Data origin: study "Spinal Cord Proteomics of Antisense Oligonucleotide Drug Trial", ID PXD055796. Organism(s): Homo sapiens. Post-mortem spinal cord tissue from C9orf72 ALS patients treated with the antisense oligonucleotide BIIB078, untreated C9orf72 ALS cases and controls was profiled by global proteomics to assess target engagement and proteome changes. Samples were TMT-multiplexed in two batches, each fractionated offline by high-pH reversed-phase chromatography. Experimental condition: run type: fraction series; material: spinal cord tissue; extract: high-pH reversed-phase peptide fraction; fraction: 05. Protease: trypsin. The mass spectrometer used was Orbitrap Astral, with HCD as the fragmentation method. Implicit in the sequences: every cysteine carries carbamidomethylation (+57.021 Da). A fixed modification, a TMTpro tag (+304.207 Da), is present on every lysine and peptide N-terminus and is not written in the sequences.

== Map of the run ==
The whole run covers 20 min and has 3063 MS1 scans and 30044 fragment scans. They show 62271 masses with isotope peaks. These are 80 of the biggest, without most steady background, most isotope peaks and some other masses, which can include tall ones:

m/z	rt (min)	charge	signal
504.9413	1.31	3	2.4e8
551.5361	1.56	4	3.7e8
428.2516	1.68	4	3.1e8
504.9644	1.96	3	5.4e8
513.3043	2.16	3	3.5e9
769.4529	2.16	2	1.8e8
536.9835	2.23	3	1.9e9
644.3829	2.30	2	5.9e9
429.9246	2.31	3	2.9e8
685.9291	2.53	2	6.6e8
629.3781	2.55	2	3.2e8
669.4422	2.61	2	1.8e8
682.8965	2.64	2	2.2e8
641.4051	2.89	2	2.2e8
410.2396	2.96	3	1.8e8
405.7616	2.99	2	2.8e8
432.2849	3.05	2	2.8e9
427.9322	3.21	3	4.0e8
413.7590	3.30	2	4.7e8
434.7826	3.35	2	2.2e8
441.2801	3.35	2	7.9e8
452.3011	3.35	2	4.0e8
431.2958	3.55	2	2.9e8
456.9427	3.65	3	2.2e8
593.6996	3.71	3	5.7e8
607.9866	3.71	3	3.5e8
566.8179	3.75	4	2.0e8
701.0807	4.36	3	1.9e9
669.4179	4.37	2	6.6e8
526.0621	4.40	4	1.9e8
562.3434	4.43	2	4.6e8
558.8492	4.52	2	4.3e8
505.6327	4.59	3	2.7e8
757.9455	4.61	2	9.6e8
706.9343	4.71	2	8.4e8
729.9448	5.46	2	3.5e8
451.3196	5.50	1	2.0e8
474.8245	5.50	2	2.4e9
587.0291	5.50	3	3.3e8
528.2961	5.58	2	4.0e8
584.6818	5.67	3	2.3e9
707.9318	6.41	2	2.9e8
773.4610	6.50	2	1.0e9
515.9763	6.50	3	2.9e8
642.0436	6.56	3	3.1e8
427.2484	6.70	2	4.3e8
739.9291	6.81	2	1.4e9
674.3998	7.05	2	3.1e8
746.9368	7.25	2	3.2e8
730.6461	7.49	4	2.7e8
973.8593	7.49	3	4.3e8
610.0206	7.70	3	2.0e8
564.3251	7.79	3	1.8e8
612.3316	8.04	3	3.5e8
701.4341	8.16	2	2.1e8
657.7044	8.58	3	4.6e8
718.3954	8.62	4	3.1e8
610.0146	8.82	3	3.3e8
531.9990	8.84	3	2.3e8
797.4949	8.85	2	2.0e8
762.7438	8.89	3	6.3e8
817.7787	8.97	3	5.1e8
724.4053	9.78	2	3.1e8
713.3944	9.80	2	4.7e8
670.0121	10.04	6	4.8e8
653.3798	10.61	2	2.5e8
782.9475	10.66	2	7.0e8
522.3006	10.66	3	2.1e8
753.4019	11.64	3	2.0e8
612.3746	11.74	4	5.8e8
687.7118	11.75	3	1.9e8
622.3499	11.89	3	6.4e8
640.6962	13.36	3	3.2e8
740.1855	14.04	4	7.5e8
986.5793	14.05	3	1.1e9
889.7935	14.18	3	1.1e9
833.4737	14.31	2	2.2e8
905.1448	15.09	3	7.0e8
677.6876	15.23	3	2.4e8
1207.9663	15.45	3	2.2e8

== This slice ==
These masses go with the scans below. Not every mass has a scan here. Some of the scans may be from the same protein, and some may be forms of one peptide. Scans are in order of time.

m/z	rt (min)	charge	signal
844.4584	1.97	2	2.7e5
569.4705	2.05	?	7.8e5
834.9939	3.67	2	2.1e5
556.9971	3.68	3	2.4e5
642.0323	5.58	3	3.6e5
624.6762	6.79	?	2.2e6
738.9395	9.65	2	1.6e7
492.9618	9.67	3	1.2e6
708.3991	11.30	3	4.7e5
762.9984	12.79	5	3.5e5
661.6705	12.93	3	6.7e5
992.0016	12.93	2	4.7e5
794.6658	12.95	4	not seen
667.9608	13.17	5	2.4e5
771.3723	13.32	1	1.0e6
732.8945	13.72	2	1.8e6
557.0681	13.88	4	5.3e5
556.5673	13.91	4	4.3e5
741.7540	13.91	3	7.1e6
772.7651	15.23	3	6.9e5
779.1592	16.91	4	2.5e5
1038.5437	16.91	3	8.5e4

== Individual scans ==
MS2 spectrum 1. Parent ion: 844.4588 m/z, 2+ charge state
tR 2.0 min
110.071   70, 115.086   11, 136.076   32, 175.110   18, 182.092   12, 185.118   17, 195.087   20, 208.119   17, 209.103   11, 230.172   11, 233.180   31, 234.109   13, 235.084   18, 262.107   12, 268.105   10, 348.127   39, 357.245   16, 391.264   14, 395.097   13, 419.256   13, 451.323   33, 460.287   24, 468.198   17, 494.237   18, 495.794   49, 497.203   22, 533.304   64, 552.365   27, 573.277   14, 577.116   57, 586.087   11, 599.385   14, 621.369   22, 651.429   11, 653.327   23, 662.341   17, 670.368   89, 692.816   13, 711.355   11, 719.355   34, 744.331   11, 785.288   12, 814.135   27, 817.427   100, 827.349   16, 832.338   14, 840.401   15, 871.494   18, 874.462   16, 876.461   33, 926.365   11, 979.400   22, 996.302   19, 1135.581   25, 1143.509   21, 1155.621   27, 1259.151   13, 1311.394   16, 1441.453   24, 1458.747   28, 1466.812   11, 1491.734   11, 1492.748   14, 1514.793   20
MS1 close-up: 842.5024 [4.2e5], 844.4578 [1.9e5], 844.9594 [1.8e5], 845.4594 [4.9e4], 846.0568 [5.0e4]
Suggested sequence: NNHFSTMTK
Probability: 99%
From: Ubiquitin carboxyl-terminal hydrolase MINDY-1 (MINDY1, Q8N5J2) (or a close relative)
Peak assignments: 451.323: y1 | 552.365: y2 | 871.494: y5 | 1155.621: y7 | 419.256: b1 | 533.304: b2 | 670.368: b3 | 817.427: b4 | 653.327: b3-NH3 | 391.264: a1 | 110.071: Imm-H

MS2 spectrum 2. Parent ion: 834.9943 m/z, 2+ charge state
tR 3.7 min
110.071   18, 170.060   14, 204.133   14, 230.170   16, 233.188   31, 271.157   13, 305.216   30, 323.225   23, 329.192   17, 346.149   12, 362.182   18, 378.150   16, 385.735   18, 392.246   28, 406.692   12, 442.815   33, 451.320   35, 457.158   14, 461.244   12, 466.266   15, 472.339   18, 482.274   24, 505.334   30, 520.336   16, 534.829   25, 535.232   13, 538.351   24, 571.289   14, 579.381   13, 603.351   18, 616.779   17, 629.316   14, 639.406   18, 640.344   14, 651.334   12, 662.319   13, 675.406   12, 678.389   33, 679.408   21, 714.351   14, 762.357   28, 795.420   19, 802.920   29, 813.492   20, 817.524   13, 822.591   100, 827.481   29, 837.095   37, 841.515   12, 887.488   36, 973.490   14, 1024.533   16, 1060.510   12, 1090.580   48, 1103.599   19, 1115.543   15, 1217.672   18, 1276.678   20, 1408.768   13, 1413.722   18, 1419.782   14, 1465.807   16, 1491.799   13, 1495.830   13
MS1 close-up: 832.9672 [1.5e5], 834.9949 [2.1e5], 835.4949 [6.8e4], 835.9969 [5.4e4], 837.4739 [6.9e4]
Suggested sequence: SLGNGTPVTSK
Probability: 65%
From: Endoplasmic reticulum metallopeptidase 1 (ERMP1, Q7Z2K6), if the peptide is right
Peak assignments: 451.320: y1 | 538.351: y2 | 392.246: b1 | 505.334: b2 | 520.336: y2-H2O | 305.216: tag ion

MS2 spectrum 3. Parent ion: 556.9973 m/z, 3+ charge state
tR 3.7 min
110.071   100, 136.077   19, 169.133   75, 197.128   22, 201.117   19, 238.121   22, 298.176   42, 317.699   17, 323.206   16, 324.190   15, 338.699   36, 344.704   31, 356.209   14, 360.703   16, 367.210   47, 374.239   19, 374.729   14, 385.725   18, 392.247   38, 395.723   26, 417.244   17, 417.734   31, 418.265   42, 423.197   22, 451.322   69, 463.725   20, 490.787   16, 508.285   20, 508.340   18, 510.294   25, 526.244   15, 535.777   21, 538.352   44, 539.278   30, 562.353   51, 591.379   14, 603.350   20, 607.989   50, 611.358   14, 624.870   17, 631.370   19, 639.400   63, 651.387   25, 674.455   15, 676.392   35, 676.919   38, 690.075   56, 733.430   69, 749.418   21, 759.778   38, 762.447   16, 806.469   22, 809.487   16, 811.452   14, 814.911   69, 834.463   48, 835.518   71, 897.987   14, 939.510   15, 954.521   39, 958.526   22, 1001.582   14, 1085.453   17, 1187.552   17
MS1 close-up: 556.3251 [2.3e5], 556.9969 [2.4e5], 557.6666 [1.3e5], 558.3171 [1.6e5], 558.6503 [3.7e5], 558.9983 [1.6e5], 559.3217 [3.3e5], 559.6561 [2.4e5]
Suggested sequence: SLGNGTPVTSK
Probability: 99%
From: Endoplasmic reticulum metallopeptidase 1 (ERMP1, Q7Z2K6)
Peak assignments: 451.322: y1 | 538.352: y2 | 639.400: y3 | 835.518: y5 | 418.265: y5++ | 392.247: b1 | 562.353: b3 | 676.392: b4 | 834.463: b6 | 806.469: a6 | 298.176: int(TPV)

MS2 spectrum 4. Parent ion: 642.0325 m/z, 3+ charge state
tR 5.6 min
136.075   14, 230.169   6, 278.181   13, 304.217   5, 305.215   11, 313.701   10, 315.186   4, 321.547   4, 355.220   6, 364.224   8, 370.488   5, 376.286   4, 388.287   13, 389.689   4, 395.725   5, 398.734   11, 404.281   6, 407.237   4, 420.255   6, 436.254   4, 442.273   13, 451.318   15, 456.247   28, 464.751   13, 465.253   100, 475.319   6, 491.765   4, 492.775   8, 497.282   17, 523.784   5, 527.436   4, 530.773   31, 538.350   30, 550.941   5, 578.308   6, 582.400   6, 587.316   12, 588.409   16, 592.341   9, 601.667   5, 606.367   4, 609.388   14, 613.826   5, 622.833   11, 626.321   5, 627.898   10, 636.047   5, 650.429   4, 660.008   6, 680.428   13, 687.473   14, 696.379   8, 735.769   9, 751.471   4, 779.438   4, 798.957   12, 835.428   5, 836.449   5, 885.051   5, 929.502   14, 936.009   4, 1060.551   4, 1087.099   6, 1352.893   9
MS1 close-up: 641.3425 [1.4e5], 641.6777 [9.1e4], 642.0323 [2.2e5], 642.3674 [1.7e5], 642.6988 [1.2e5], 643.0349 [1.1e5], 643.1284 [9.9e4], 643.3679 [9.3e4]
Suggested sequence: HLATSDMLAAASK
Probability: 99%
From: Endoplasmic reticulum metallopeptidase 1 (ERMP1, Q7Z2K6)
Peak assignments: 451.318: y1 | 538.350: y2 | 609.388: y3 | 680.428: y4 | 751.471: y5 | 442.273: b1 | 278.181: b2++ | 313.701: b3++ | 364.224: b4++ | 929.502: b6 | 465.253: b6++ | 1060.551: b7 | 530.773: b7++ | 587.316: b8++ | 622.833: b9++ | 355.220: b4-H2O++ | 398.734: b5-H2O++ | 456.247: b6-H2O++ | 578.308: b8-H2O++ | 613.826: b9-H2O++ | 305.215: tag ion

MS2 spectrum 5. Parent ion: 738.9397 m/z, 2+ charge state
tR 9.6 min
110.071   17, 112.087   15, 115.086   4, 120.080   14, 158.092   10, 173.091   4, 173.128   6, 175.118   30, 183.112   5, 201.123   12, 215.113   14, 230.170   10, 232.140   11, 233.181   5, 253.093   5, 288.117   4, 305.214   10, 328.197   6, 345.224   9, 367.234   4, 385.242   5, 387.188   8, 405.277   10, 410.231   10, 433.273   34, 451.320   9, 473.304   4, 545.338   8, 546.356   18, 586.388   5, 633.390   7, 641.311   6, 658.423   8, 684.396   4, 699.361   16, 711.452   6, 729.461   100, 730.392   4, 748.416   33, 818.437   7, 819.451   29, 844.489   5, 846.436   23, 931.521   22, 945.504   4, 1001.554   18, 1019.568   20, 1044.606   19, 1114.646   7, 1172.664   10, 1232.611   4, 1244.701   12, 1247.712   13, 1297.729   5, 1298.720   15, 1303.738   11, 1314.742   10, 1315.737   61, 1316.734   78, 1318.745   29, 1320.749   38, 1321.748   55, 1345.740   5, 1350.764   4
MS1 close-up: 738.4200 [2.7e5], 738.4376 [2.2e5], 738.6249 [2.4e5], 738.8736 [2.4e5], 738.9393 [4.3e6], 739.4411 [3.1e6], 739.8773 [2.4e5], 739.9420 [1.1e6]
Suggested sequence: QLSDAISIIGR
Probability: 99%
From: Exportin-2 (CSE1L, P55060)
Peak assignments: 175.118: y1 | 232.140: y2 | 345.224: y3 | 545.338: y5 | 658.423: y6 | 729.461: y7 | 844.489: y8 | 931.521: y9 | 1044.606: y10 | 433.273: b1 | 546.356: b2 | 633.390: b3 | 748.416: b4 | 819.451: b5 | 1019.568: b7 | 158.092: y1-NH3 | 215.113: y2-NH3 | 328.197: y3-NH3 | 711.452: y7-H2O | 1001.554: b7-H2O | 1114.646: b8-H2O | 405.277: a1 | 173.128: int(LS-CO) | 183.112: int(LS-H2O) | 201.123: int(LS) | 385.242: int(AISI) | 387.188: int(LSDA) | 112.087: Imm-R-NH3 | 305.214: tag ion

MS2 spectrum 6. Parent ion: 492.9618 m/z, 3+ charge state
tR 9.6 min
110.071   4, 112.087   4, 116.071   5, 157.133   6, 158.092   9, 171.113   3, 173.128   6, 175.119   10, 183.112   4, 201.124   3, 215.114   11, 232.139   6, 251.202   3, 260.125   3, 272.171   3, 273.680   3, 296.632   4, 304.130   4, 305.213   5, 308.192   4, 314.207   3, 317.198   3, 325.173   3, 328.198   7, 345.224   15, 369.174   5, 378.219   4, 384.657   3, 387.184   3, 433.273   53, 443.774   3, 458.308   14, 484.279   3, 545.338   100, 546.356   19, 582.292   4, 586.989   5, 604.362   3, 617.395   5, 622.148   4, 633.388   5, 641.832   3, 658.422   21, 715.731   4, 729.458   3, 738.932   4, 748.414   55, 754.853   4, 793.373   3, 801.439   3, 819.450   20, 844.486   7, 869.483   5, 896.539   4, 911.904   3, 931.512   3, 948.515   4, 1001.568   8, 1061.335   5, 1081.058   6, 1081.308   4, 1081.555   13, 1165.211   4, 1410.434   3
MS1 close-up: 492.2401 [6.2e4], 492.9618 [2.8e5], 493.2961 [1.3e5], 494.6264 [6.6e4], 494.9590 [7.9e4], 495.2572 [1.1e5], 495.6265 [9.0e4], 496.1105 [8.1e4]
The same neutral mass as scan 5, in a different charge state and at about the same time. Shared peaks include that scan's y1, y2, y3, y5, y6, y7, y8 and y9.
Suggested sequence: QLSDAISIIGR
Probability: 99%
From: Exportin-2 (CSE1L, P55060)
Peak assignments: 175.119: y1 | 232.139: y2 | 345.224: y3 | 458.308: y4 | 545.338: y5 | 658.422: y6 | 729.458: y7 | 844.486: y8 | 931.512: y9 | 433.273: b1 | 546.356: b2 | 633.388: b3 | 748.414: b4 | 819.450: b5 | 158.092: y1-NH3 | 215.114: y2-NH3 | 328.198: y3-NH3 | 801.439: b5-H2O | 738.932: prec++ | 171.113: int(IG) | 173.128: int(LS-CO) | 183.112: int(LS-H2O) | 201.124: int(LS) | 314.207: int(ISI) | 387.184: int(LSDA) | 112.087: Imm-R-NH3 | 305.213: tag ion

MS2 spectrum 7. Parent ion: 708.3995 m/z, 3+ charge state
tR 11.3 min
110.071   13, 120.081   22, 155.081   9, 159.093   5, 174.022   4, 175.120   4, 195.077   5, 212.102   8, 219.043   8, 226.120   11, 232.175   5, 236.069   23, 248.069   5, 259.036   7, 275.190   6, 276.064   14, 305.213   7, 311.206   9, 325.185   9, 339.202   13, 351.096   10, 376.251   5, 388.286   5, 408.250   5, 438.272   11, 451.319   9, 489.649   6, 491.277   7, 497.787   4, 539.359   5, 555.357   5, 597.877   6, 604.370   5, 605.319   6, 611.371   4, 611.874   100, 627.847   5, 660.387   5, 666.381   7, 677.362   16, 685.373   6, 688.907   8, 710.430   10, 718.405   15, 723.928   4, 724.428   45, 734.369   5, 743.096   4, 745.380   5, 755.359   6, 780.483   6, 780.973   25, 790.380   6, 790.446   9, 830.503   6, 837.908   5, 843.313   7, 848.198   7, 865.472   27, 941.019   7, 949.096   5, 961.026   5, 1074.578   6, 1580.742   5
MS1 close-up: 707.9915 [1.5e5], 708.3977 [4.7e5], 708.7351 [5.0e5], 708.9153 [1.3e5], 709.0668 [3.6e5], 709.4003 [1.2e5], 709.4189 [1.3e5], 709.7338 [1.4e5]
Suggested sequence: GEWIKPGAIVIDCG
Probability: 99%
From: C-1-tetrahydrofolate synthase, cytoplasmic (MTHFD1, P11586)
Peak assignments: 236.069: y2 | 351.096: y3 | 491.277: b2 | 677.362: b3 | 790.446: b4 | 611.874: b5++ | 688.907: b7++ | 724.428: b8++ | 780.973: b9++ | 830.503: b10++ | 226.120: int(PGA) | 339.202: int(PGAI) | 438.272: int(PGAIV) | 159.093: Imm-W | 305.213: tag ion

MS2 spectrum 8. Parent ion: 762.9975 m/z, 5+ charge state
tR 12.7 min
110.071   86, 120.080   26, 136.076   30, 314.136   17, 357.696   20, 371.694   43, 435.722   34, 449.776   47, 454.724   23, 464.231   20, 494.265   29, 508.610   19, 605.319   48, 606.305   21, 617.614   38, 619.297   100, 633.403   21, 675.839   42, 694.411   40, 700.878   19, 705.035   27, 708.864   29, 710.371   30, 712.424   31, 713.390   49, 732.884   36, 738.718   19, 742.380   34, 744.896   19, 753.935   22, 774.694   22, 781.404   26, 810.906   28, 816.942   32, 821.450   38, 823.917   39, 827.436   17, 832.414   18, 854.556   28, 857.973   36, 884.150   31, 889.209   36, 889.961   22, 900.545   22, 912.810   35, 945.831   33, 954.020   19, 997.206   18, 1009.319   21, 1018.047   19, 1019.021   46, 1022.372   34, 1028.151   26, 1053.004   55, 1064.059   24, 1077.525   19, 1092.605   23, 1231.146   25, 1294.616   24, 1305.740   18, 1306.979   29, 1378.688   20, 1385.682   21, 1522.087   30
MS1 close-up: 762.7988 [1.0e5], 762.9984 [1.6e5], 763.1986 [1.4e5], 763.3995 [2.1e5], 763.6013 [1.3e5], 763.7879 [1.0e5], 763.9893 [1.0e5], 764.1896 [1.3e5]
Suggested sequence: ANDHQGFYLLNSIIEHMPPESVDQYRK at M+1
Probability: 85%
From: Exportin-2 (CSE1L, P55060)
Peak assignments: 449.776: y4++ | 713.390: y9++ | 827.436: y11++ | 912.810: y20+++ | 605.319: b3 | 742.380: b4 | 371.694: b4++ | 435.722: b5++ | 464.231: b6++ | 619.297: b8++ | 675.839: b9++ | 823.917: b12-H2O++ | 314.136: int(PES) | 110.071: Imm-H | 120.080: Imm-F | 136.076: Imm-Y

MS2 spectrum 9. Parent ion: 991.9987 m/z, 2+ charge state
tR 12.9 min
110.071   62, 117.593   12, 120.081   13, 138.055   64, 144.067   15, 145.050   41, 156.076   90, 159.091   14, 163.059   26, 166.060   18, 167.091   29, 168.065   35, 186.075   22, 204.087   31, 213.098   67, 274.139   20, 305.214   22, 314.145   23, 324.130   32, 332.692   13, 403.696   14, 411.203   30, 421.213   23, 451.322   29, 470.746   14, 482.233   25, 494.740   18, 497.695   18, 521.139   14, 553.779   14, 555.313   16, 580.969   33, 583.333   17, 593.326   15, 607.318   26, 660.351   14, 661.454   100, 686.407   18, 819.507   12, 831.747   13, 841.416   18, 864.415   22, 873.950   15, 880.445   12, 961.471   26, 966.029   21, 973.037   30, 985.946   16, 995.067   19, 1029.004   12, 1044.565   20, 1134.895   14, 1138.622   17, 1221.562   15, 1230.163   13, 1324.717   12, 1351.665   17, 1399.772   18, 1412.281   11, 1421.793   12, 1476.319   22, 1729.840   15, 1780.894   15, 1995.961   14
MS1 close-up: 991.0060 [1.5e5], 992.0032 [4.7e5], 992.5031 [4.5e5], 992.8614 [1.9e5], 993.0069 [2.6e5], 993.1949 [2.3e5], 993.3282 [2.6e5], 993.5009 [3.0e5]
Suggested sequence: GMNFSVVVFDTAPTGH
Probability: 99%
From: ATPase GET3 (GET3, O43681)
Peak assignments: 156.076: y1 | 213.098: y2 | 314.145: y3 | 482.233: y5 | 607.318: b3 | 841.416: b5 | 1138.622: b8 | 110.071: Imm-H | 120.081: Imm-F | 305.214: tag ion

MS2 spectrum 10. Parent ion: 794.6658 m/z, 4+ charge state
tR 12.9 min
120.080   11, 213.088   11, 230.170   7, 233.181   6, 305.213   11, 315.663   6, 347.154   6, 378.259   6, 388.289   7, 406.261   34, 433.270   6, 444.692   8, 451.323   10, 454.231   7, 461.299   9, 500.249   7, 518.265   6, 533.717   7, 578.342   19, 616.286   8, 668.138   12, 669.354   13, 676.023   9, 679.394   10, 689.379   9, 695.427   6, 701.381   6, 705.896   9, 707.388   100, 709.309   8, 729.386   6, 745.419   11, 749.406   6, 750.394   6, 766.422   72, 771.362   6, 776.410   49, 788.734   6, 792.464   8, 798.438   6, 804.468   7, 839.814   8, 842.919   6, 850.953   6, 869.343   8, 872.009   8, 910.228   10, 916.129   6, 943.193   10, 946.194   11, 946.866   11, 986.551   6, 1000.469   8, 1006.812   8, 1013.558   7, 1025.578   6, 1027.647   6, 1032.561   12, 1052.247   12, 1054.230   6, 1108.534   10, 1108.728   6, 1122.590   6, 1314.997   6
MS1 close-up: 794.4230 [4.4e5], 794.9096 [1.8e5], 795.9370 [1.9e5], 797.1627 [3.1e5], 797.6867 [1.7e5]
Suggested sequence: CEDCQSLVKPDIVFFGESLPAR
Probability: 60%
From: NAD-dependent protein deacetylase sirtuin-2 (SIRT2, Q8IXJ6), if the peptide is right
Peak assignments: 729.386: y7 | 1122.590: y10 | 709.309: b3 | 869.343: b4 | 120.080: Imm-F | 305.213: tag ion

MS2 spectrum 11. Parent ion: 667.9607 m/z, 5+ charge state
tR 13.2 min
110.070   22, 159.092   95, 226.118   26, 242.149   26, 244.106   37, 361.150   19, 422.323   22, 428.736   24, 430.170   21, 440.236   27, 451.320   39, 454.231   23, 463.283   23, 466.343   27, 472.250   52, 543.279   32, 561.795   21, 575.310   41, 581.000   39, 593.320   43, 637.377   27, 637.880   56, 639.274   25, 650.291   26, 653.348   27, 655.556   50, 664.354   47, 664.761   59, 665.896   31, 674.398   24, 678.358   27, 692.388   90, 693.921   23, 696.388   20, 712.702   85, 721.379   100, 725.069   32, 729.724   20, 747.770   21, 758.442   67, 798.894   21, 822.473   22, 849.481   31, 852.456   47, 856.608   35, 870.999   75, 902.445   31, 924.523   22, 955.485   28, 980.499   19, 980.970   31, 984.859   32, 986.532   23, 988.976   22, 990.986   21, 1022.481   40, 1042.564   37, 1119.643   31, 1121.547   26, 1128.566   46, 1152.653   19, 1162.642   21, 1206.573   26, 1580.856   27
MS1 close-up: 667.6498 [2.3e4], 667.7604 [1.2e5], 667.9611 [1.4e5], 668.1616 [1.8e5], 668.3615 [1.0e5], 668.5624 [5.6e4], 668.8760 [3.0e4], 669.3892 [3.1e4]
Suggested sequence: GSGSAGWDVIQMTPQEIAVNLRPGDK at M+1
Probability: 90%
From: Integrin beta-5 (ITGB5, P18084)
Peak assignments: 451.320: y1 | 637.377: y9++ | 693.921: y10++ | 758.442: y11++ | 822.473: y12++ | 870.999: y13++ | 581.000: y13+++ | 593.320: b4 | 664.354: b5 | 721.379: b6 | 1022.481: b8 | 1121.547: b9 | 1042.564: y16-NH3++ | 575.310: b4-H2O | 361.150: int(QMT) | 430.170: int(AGWD) | 159.092: Imm-W | 637.880: y9++ M+1

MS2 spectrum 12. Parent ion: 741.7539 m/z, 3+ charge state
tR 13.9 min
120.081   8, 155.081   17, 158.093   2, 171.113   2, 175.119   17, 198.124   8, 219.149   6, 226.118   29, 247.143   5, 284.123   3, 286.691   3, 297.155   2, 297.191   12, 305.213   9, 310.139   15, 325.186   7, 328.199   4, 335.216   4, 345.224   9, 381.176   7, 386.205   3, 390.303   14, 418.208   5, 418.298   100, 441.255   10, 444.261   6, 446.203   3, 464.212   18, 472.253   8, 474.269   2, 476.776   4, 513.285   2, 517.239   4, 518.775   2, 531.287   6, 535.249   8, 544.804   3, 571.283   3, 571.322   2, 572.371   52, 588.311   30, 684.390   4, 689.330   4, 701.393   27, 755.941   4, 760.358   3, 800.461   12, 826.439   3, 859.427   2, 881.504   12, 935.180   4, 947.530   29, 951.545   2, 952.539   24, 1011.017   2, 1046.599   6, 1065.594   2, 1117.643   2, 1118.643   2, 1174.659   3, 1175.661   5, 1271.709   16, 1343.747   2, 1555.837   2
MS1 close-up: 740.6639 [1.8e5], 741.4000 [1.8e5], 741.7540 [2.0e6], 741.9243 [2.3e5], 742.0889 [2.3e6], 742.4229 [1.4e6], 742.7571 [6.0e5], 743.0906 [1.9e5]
Suggested sequence: LPGPPDAPGAVFVLGGEGLR
Probability: 99%
From: Chronophin (PDXP, Q96GD0)
Peak assignments: 175.119: y1 | 345.224: y3 | 474.269: y4 | 531.287: y5 | 588.311: y6 | 701.393: y7 | 800.461: y8 | 947.530: y9 | 1046.599: y10 | 1117.643: y11 | 1174.659: y12 | 1271.709: y13 | 826.439: y17++ | 418.298: b1 | 572.371: b3 | 881.504: b6 | 952.539: b7 | 158.093: y1-NH3 | 328.199: y3-NH3 | 571.283: y6-NH3 | 390.303: a1 | 155.081: int(PG) | 171.113: int(AV) | 219.149: int(VF-CO) | 226.118: int(APG) | 247.143: int(VF) | 284.123: int(PDA) | 297.155: int(APGA) | 310.139: int(PPD) | 325.186: int(PGAV) | 381.176: int(PPDA) | 464.212: int(PGPPD) | 472.253: int(PGAVF) | 535.249: int(PGPPDA) | 571.322: int(PGAVFV) | 120.081: Imm-F | 305.213: tag ion | 1118.643: y11 M+1

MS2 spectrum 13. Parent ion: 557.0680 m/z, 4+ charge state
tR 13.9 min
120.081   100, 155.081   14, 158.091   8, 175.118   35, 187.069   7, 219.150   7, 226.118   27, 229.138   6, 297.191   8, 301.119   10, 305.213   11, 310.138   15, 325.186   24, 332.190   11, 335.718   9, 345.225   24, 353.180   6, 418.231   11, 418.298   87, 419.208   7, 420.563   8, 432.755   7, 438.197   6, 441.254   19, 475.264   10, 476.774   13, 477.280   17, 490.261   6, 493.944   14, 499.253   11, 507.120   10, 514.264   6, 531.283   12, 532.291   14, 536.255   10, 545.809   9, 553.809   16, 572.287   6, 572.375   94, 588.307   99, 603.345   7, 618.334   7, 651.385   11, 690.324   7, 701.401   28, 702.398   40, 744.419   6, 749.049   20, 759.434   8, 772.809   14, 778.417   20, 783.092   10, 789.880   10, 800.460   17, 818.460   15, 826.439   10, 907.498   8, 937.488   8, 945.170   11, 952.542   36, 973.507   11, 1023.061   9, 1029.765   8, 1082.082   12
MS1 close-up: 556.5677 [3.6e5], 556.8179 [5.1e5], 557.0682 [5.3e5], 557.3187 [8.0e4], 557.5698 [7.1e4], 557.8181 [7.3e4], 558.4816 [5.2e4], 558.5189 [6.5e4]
Suggested sequence: LPGPPDAPGAVFVLGGEGLR at M+2
Probability: 90%
From: Chronophin (PDXP, Q96GD0)
Peak assignments: 175.118: y1 | 345.225: y3 | 531.283: y5 | 588.307: y6 | 701.401: y7 | 800.460: y8 | 826.439: y17++ | 418.298: b1 | 572.375: b3 | 952.542: b7 | 158.091: y1-NH3 | 514.264: y5-NH3 | 155.081: int(PG) | 187.069: int(DA) | 226.118: int(APG) | 310.138: int(PPD) | 325.186: int(PGAV) | 438.197: int(PDAPG) | 120.081: Imm-F | 305.213: tag ion | 532.291: y5 M+1

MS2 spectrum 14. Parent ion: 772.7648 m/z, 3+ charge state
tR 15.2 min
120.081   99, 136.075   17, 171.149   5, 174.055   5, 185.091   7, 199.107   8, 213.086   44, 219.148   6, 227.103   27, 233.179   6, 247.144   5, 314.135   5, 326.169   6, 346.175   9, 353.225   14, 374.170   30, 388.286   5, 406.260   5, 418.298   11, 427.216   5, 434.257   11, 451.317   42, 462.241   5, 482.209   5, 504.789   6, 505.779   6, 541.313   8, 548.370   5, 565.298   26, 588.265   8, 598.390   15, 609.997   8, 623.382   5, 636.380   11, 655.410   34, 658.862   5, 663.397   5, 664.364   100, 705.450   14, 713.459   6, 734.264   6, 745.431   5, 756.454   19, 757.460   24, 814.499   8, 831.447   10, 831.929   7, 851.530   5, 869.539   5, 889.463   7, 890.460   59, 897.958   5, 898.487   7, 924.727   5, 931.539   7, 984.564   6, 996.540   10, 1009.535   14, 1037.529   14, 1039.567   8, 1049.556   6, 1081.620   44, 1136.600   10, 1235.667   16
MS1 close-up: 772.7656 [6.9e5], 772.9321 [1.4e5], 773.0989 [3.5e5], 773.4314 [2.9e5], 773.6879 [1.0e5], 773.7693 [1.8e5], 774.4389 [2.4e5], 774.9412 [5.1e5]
Suggested sequence: EMVPEFVVPDLTGFK
Probability: 99%
From: Large ribosomal subunit protein mL41 (MRPL41, Q8IXM3)
Peak assignments: 451.317: y1 | 598.390: y2 | 655.410: y3 | 756.454: y4 | 869.539: y5 | 984.564: y6 | 1081.620: y7 | 541.313: y7++ | 434.257: b1 | 565.298: b2 | 664.364: b3 | 890.460: b5 | 1037.529: b6 | 1136.600: b7 | 1235.667: b8 | 851.530: y5-H2O | 406.260: a1 | 1009.535: a6 | 185.091: int(PD-CO) | 199.107: int(PE-CO) | 213.086: int(PD) | 219.148: int(FV-CO) | 227.103: int(PE) | 247.144: int(FV) | 326.169: int(VPE) | 374.170: int(PEF) | 427.216: int(PDLT) | 120.081: Imm-F

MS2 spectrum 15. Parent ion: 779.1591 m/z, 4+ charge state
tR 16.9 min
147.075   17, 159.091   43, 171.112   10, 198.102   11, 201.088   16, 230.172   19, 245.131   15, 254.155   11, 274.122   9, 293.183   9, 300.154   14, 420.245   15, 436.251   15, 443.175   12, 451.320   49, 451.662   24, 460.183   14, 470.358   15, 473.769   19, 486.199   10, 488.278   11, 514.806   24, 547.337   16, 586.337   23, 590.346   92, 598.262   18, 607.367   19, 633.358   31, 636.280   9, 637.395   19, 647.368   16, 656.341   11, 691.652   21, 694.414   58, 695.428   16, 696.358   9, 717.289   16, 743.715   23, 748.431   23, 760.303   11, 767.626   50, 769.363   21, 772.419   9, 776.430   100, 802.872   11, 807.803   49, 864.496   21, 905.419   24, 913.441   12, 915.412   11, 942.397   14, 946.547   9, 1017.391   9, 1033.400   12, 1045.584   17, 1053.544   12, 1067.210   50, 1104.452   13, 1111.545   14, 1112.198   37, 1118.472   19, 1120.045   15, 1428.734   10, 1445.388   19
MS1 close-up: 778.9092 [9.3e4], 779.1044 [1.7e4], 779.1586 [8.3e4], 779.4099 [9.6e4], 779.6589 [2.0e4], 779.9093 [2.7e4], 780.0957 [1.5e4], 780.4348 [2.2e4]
Suggested sequence: DVAWLGECDQGCLALAELLGWK at M+1
Probability: 90%
From: NAD-dependent protein deacetylase sirtuin-2 (SIRT2, Q8IXJ6)
Peak assignments: 451.320: y1 | 637.395: y2 | 694.414: y3 | 420.245: b1 | 590.346: b3 | 776.430: b4 | 946.547: b6 | 748.431: a4 | 300.154: int(LGE) | 460.183: int(LGEC) | 159.091: Imm-W

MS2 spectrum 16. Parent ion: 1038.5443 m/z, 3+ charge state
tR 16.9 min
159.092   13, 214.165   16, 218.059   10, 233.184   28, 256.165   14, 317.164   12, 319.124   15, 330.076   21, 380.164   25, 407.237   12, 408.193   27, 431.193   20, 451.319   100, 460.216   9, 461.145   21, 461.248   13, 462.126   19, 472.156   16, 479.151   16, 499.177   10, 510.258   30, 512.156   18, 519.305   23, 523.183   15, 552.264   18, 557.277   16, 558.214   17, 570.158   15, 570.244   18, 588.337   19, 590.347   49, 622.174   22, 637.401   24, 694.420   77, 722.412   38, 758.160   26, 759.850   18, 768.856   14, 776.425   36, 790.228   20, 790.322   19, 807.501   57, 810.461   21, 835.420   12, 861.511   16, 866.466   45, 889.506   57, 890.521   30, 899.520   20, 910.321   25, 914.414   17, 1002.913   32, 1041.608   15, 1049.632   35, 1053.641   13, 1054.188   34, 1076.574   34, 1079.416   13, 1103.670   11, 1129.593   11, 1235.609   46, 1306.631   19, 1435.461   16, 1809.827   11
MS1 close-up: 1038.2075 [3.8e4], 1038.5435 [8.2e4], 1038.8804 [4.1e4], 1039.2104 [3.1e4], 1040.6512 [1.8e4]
Suggested sequence: DVAWLGECDQGCLALAELLGWK at M+1
Probability: 90%
From: NAD-dependent protein deacetylase sirtuin-2 (SIRT2, Q8IXJ6)
Peak assignments: 451.319: y1 | 637.401: y2 | 694.420: y3 | 807.501: y4 | 1049.632: y6 | 519.305: b2 | 590.347: b3 | 776.425: b4 | 889.506: b5 | 1235.609: b8 | 861.511: a5 | 256.165: int(ALA) | 461.145: int(CDQG) | 462.126: int(GECD) | 159.092: Imm-W

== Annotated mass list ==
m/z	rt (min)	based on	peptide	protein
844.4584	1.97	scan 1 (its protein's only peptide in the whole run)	NNHFSTMTK	MINDY1 (or a close relative) (rests on one peptide)
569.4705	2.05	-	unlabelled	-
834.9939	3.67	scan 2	SLGNGTPVTSK (uncertain)	ERMP1, if the peptide is right
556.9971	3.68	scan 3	SLGNGTPVTSK	ERMP1
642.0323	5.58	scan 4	HLATSDMLAAASK	ERMP1
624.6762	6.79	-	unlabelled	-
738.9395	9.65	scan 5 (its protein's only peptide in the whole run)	QLSDAISIIGR	CSE1L (rests on one peptide)
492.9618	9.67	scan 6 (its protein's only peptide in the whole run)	QLSDAISIIGR	CSE1L (rests on one peptide)
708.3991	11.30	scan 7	GEWIKPGAIVIDCG	MTHFD1
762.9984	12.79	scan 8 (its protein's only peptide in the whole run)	ANDHQGFYLLNSIIEHMPPESVDQYRK at M+1	CSE1L (rests on one peptide)
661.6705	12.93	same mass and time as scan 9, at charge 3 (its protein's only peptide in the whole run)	GMNFSVVVFDTAPTGH	GET3 (rests on one peptide)
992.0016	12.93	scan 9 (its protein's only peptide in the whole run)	GMNFSVVVFDTAPTGH	GET3 (rests on one peptide)
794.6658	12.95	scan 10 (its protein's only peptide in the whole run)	CEDCQSLVKPDIVFFGESLPAR (uncertain)	SIRT2, if the peptide is right (rests on one peptide)
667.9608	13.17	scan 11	GSGSAGWDVIQMTPQEIAVNLRPGDK at M+1	ITGB5
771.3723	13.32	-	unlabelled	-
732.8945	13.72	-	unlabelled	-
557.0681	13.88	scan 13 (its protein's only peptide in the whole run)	LPGPPDAPGAVFVLGGEGLR at M+2	PDXP (rests on one peptide)
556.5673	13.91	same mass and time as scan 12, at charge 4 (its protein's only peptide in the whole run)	LPGPPDAPGAVFVLGGEGLR	PDXP (rests on one peptide)
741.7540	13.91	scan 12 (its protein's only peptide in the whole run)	LPGPPDAPGAVFVLGGEGLR	PDXP (rests on one peptide)
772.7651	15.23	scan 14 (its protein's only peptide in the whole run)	EMVPEFVVPDLTGFK	MRPL41 (rests on one peptide)
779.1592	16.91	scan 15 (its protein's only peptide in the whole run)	DVAWLGECDQGCLALAELLGWK at M+1	SIRT2 (rests on one peptide)
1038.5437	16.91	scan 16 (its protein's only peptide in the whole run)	DVAWLGECDQGCLALAELLGWK at M+1	SIRT2 (rests on one peptide)

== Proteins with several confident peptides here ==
- Scans 3 and 4: 2 peptides of Endoplasmic reticulum metallopeptidase 1 (ERMP1, Q7Z2K6). These scans cover residues 381-393 and 816-826 of its 904 residues. Scan 2 may belong here too.
- Scans 5, 6 and 8: 2 peptides of Exportin-2 (CSE1L, P55060). These scans cover residues 110-120 and 742-768 of its 971 residues.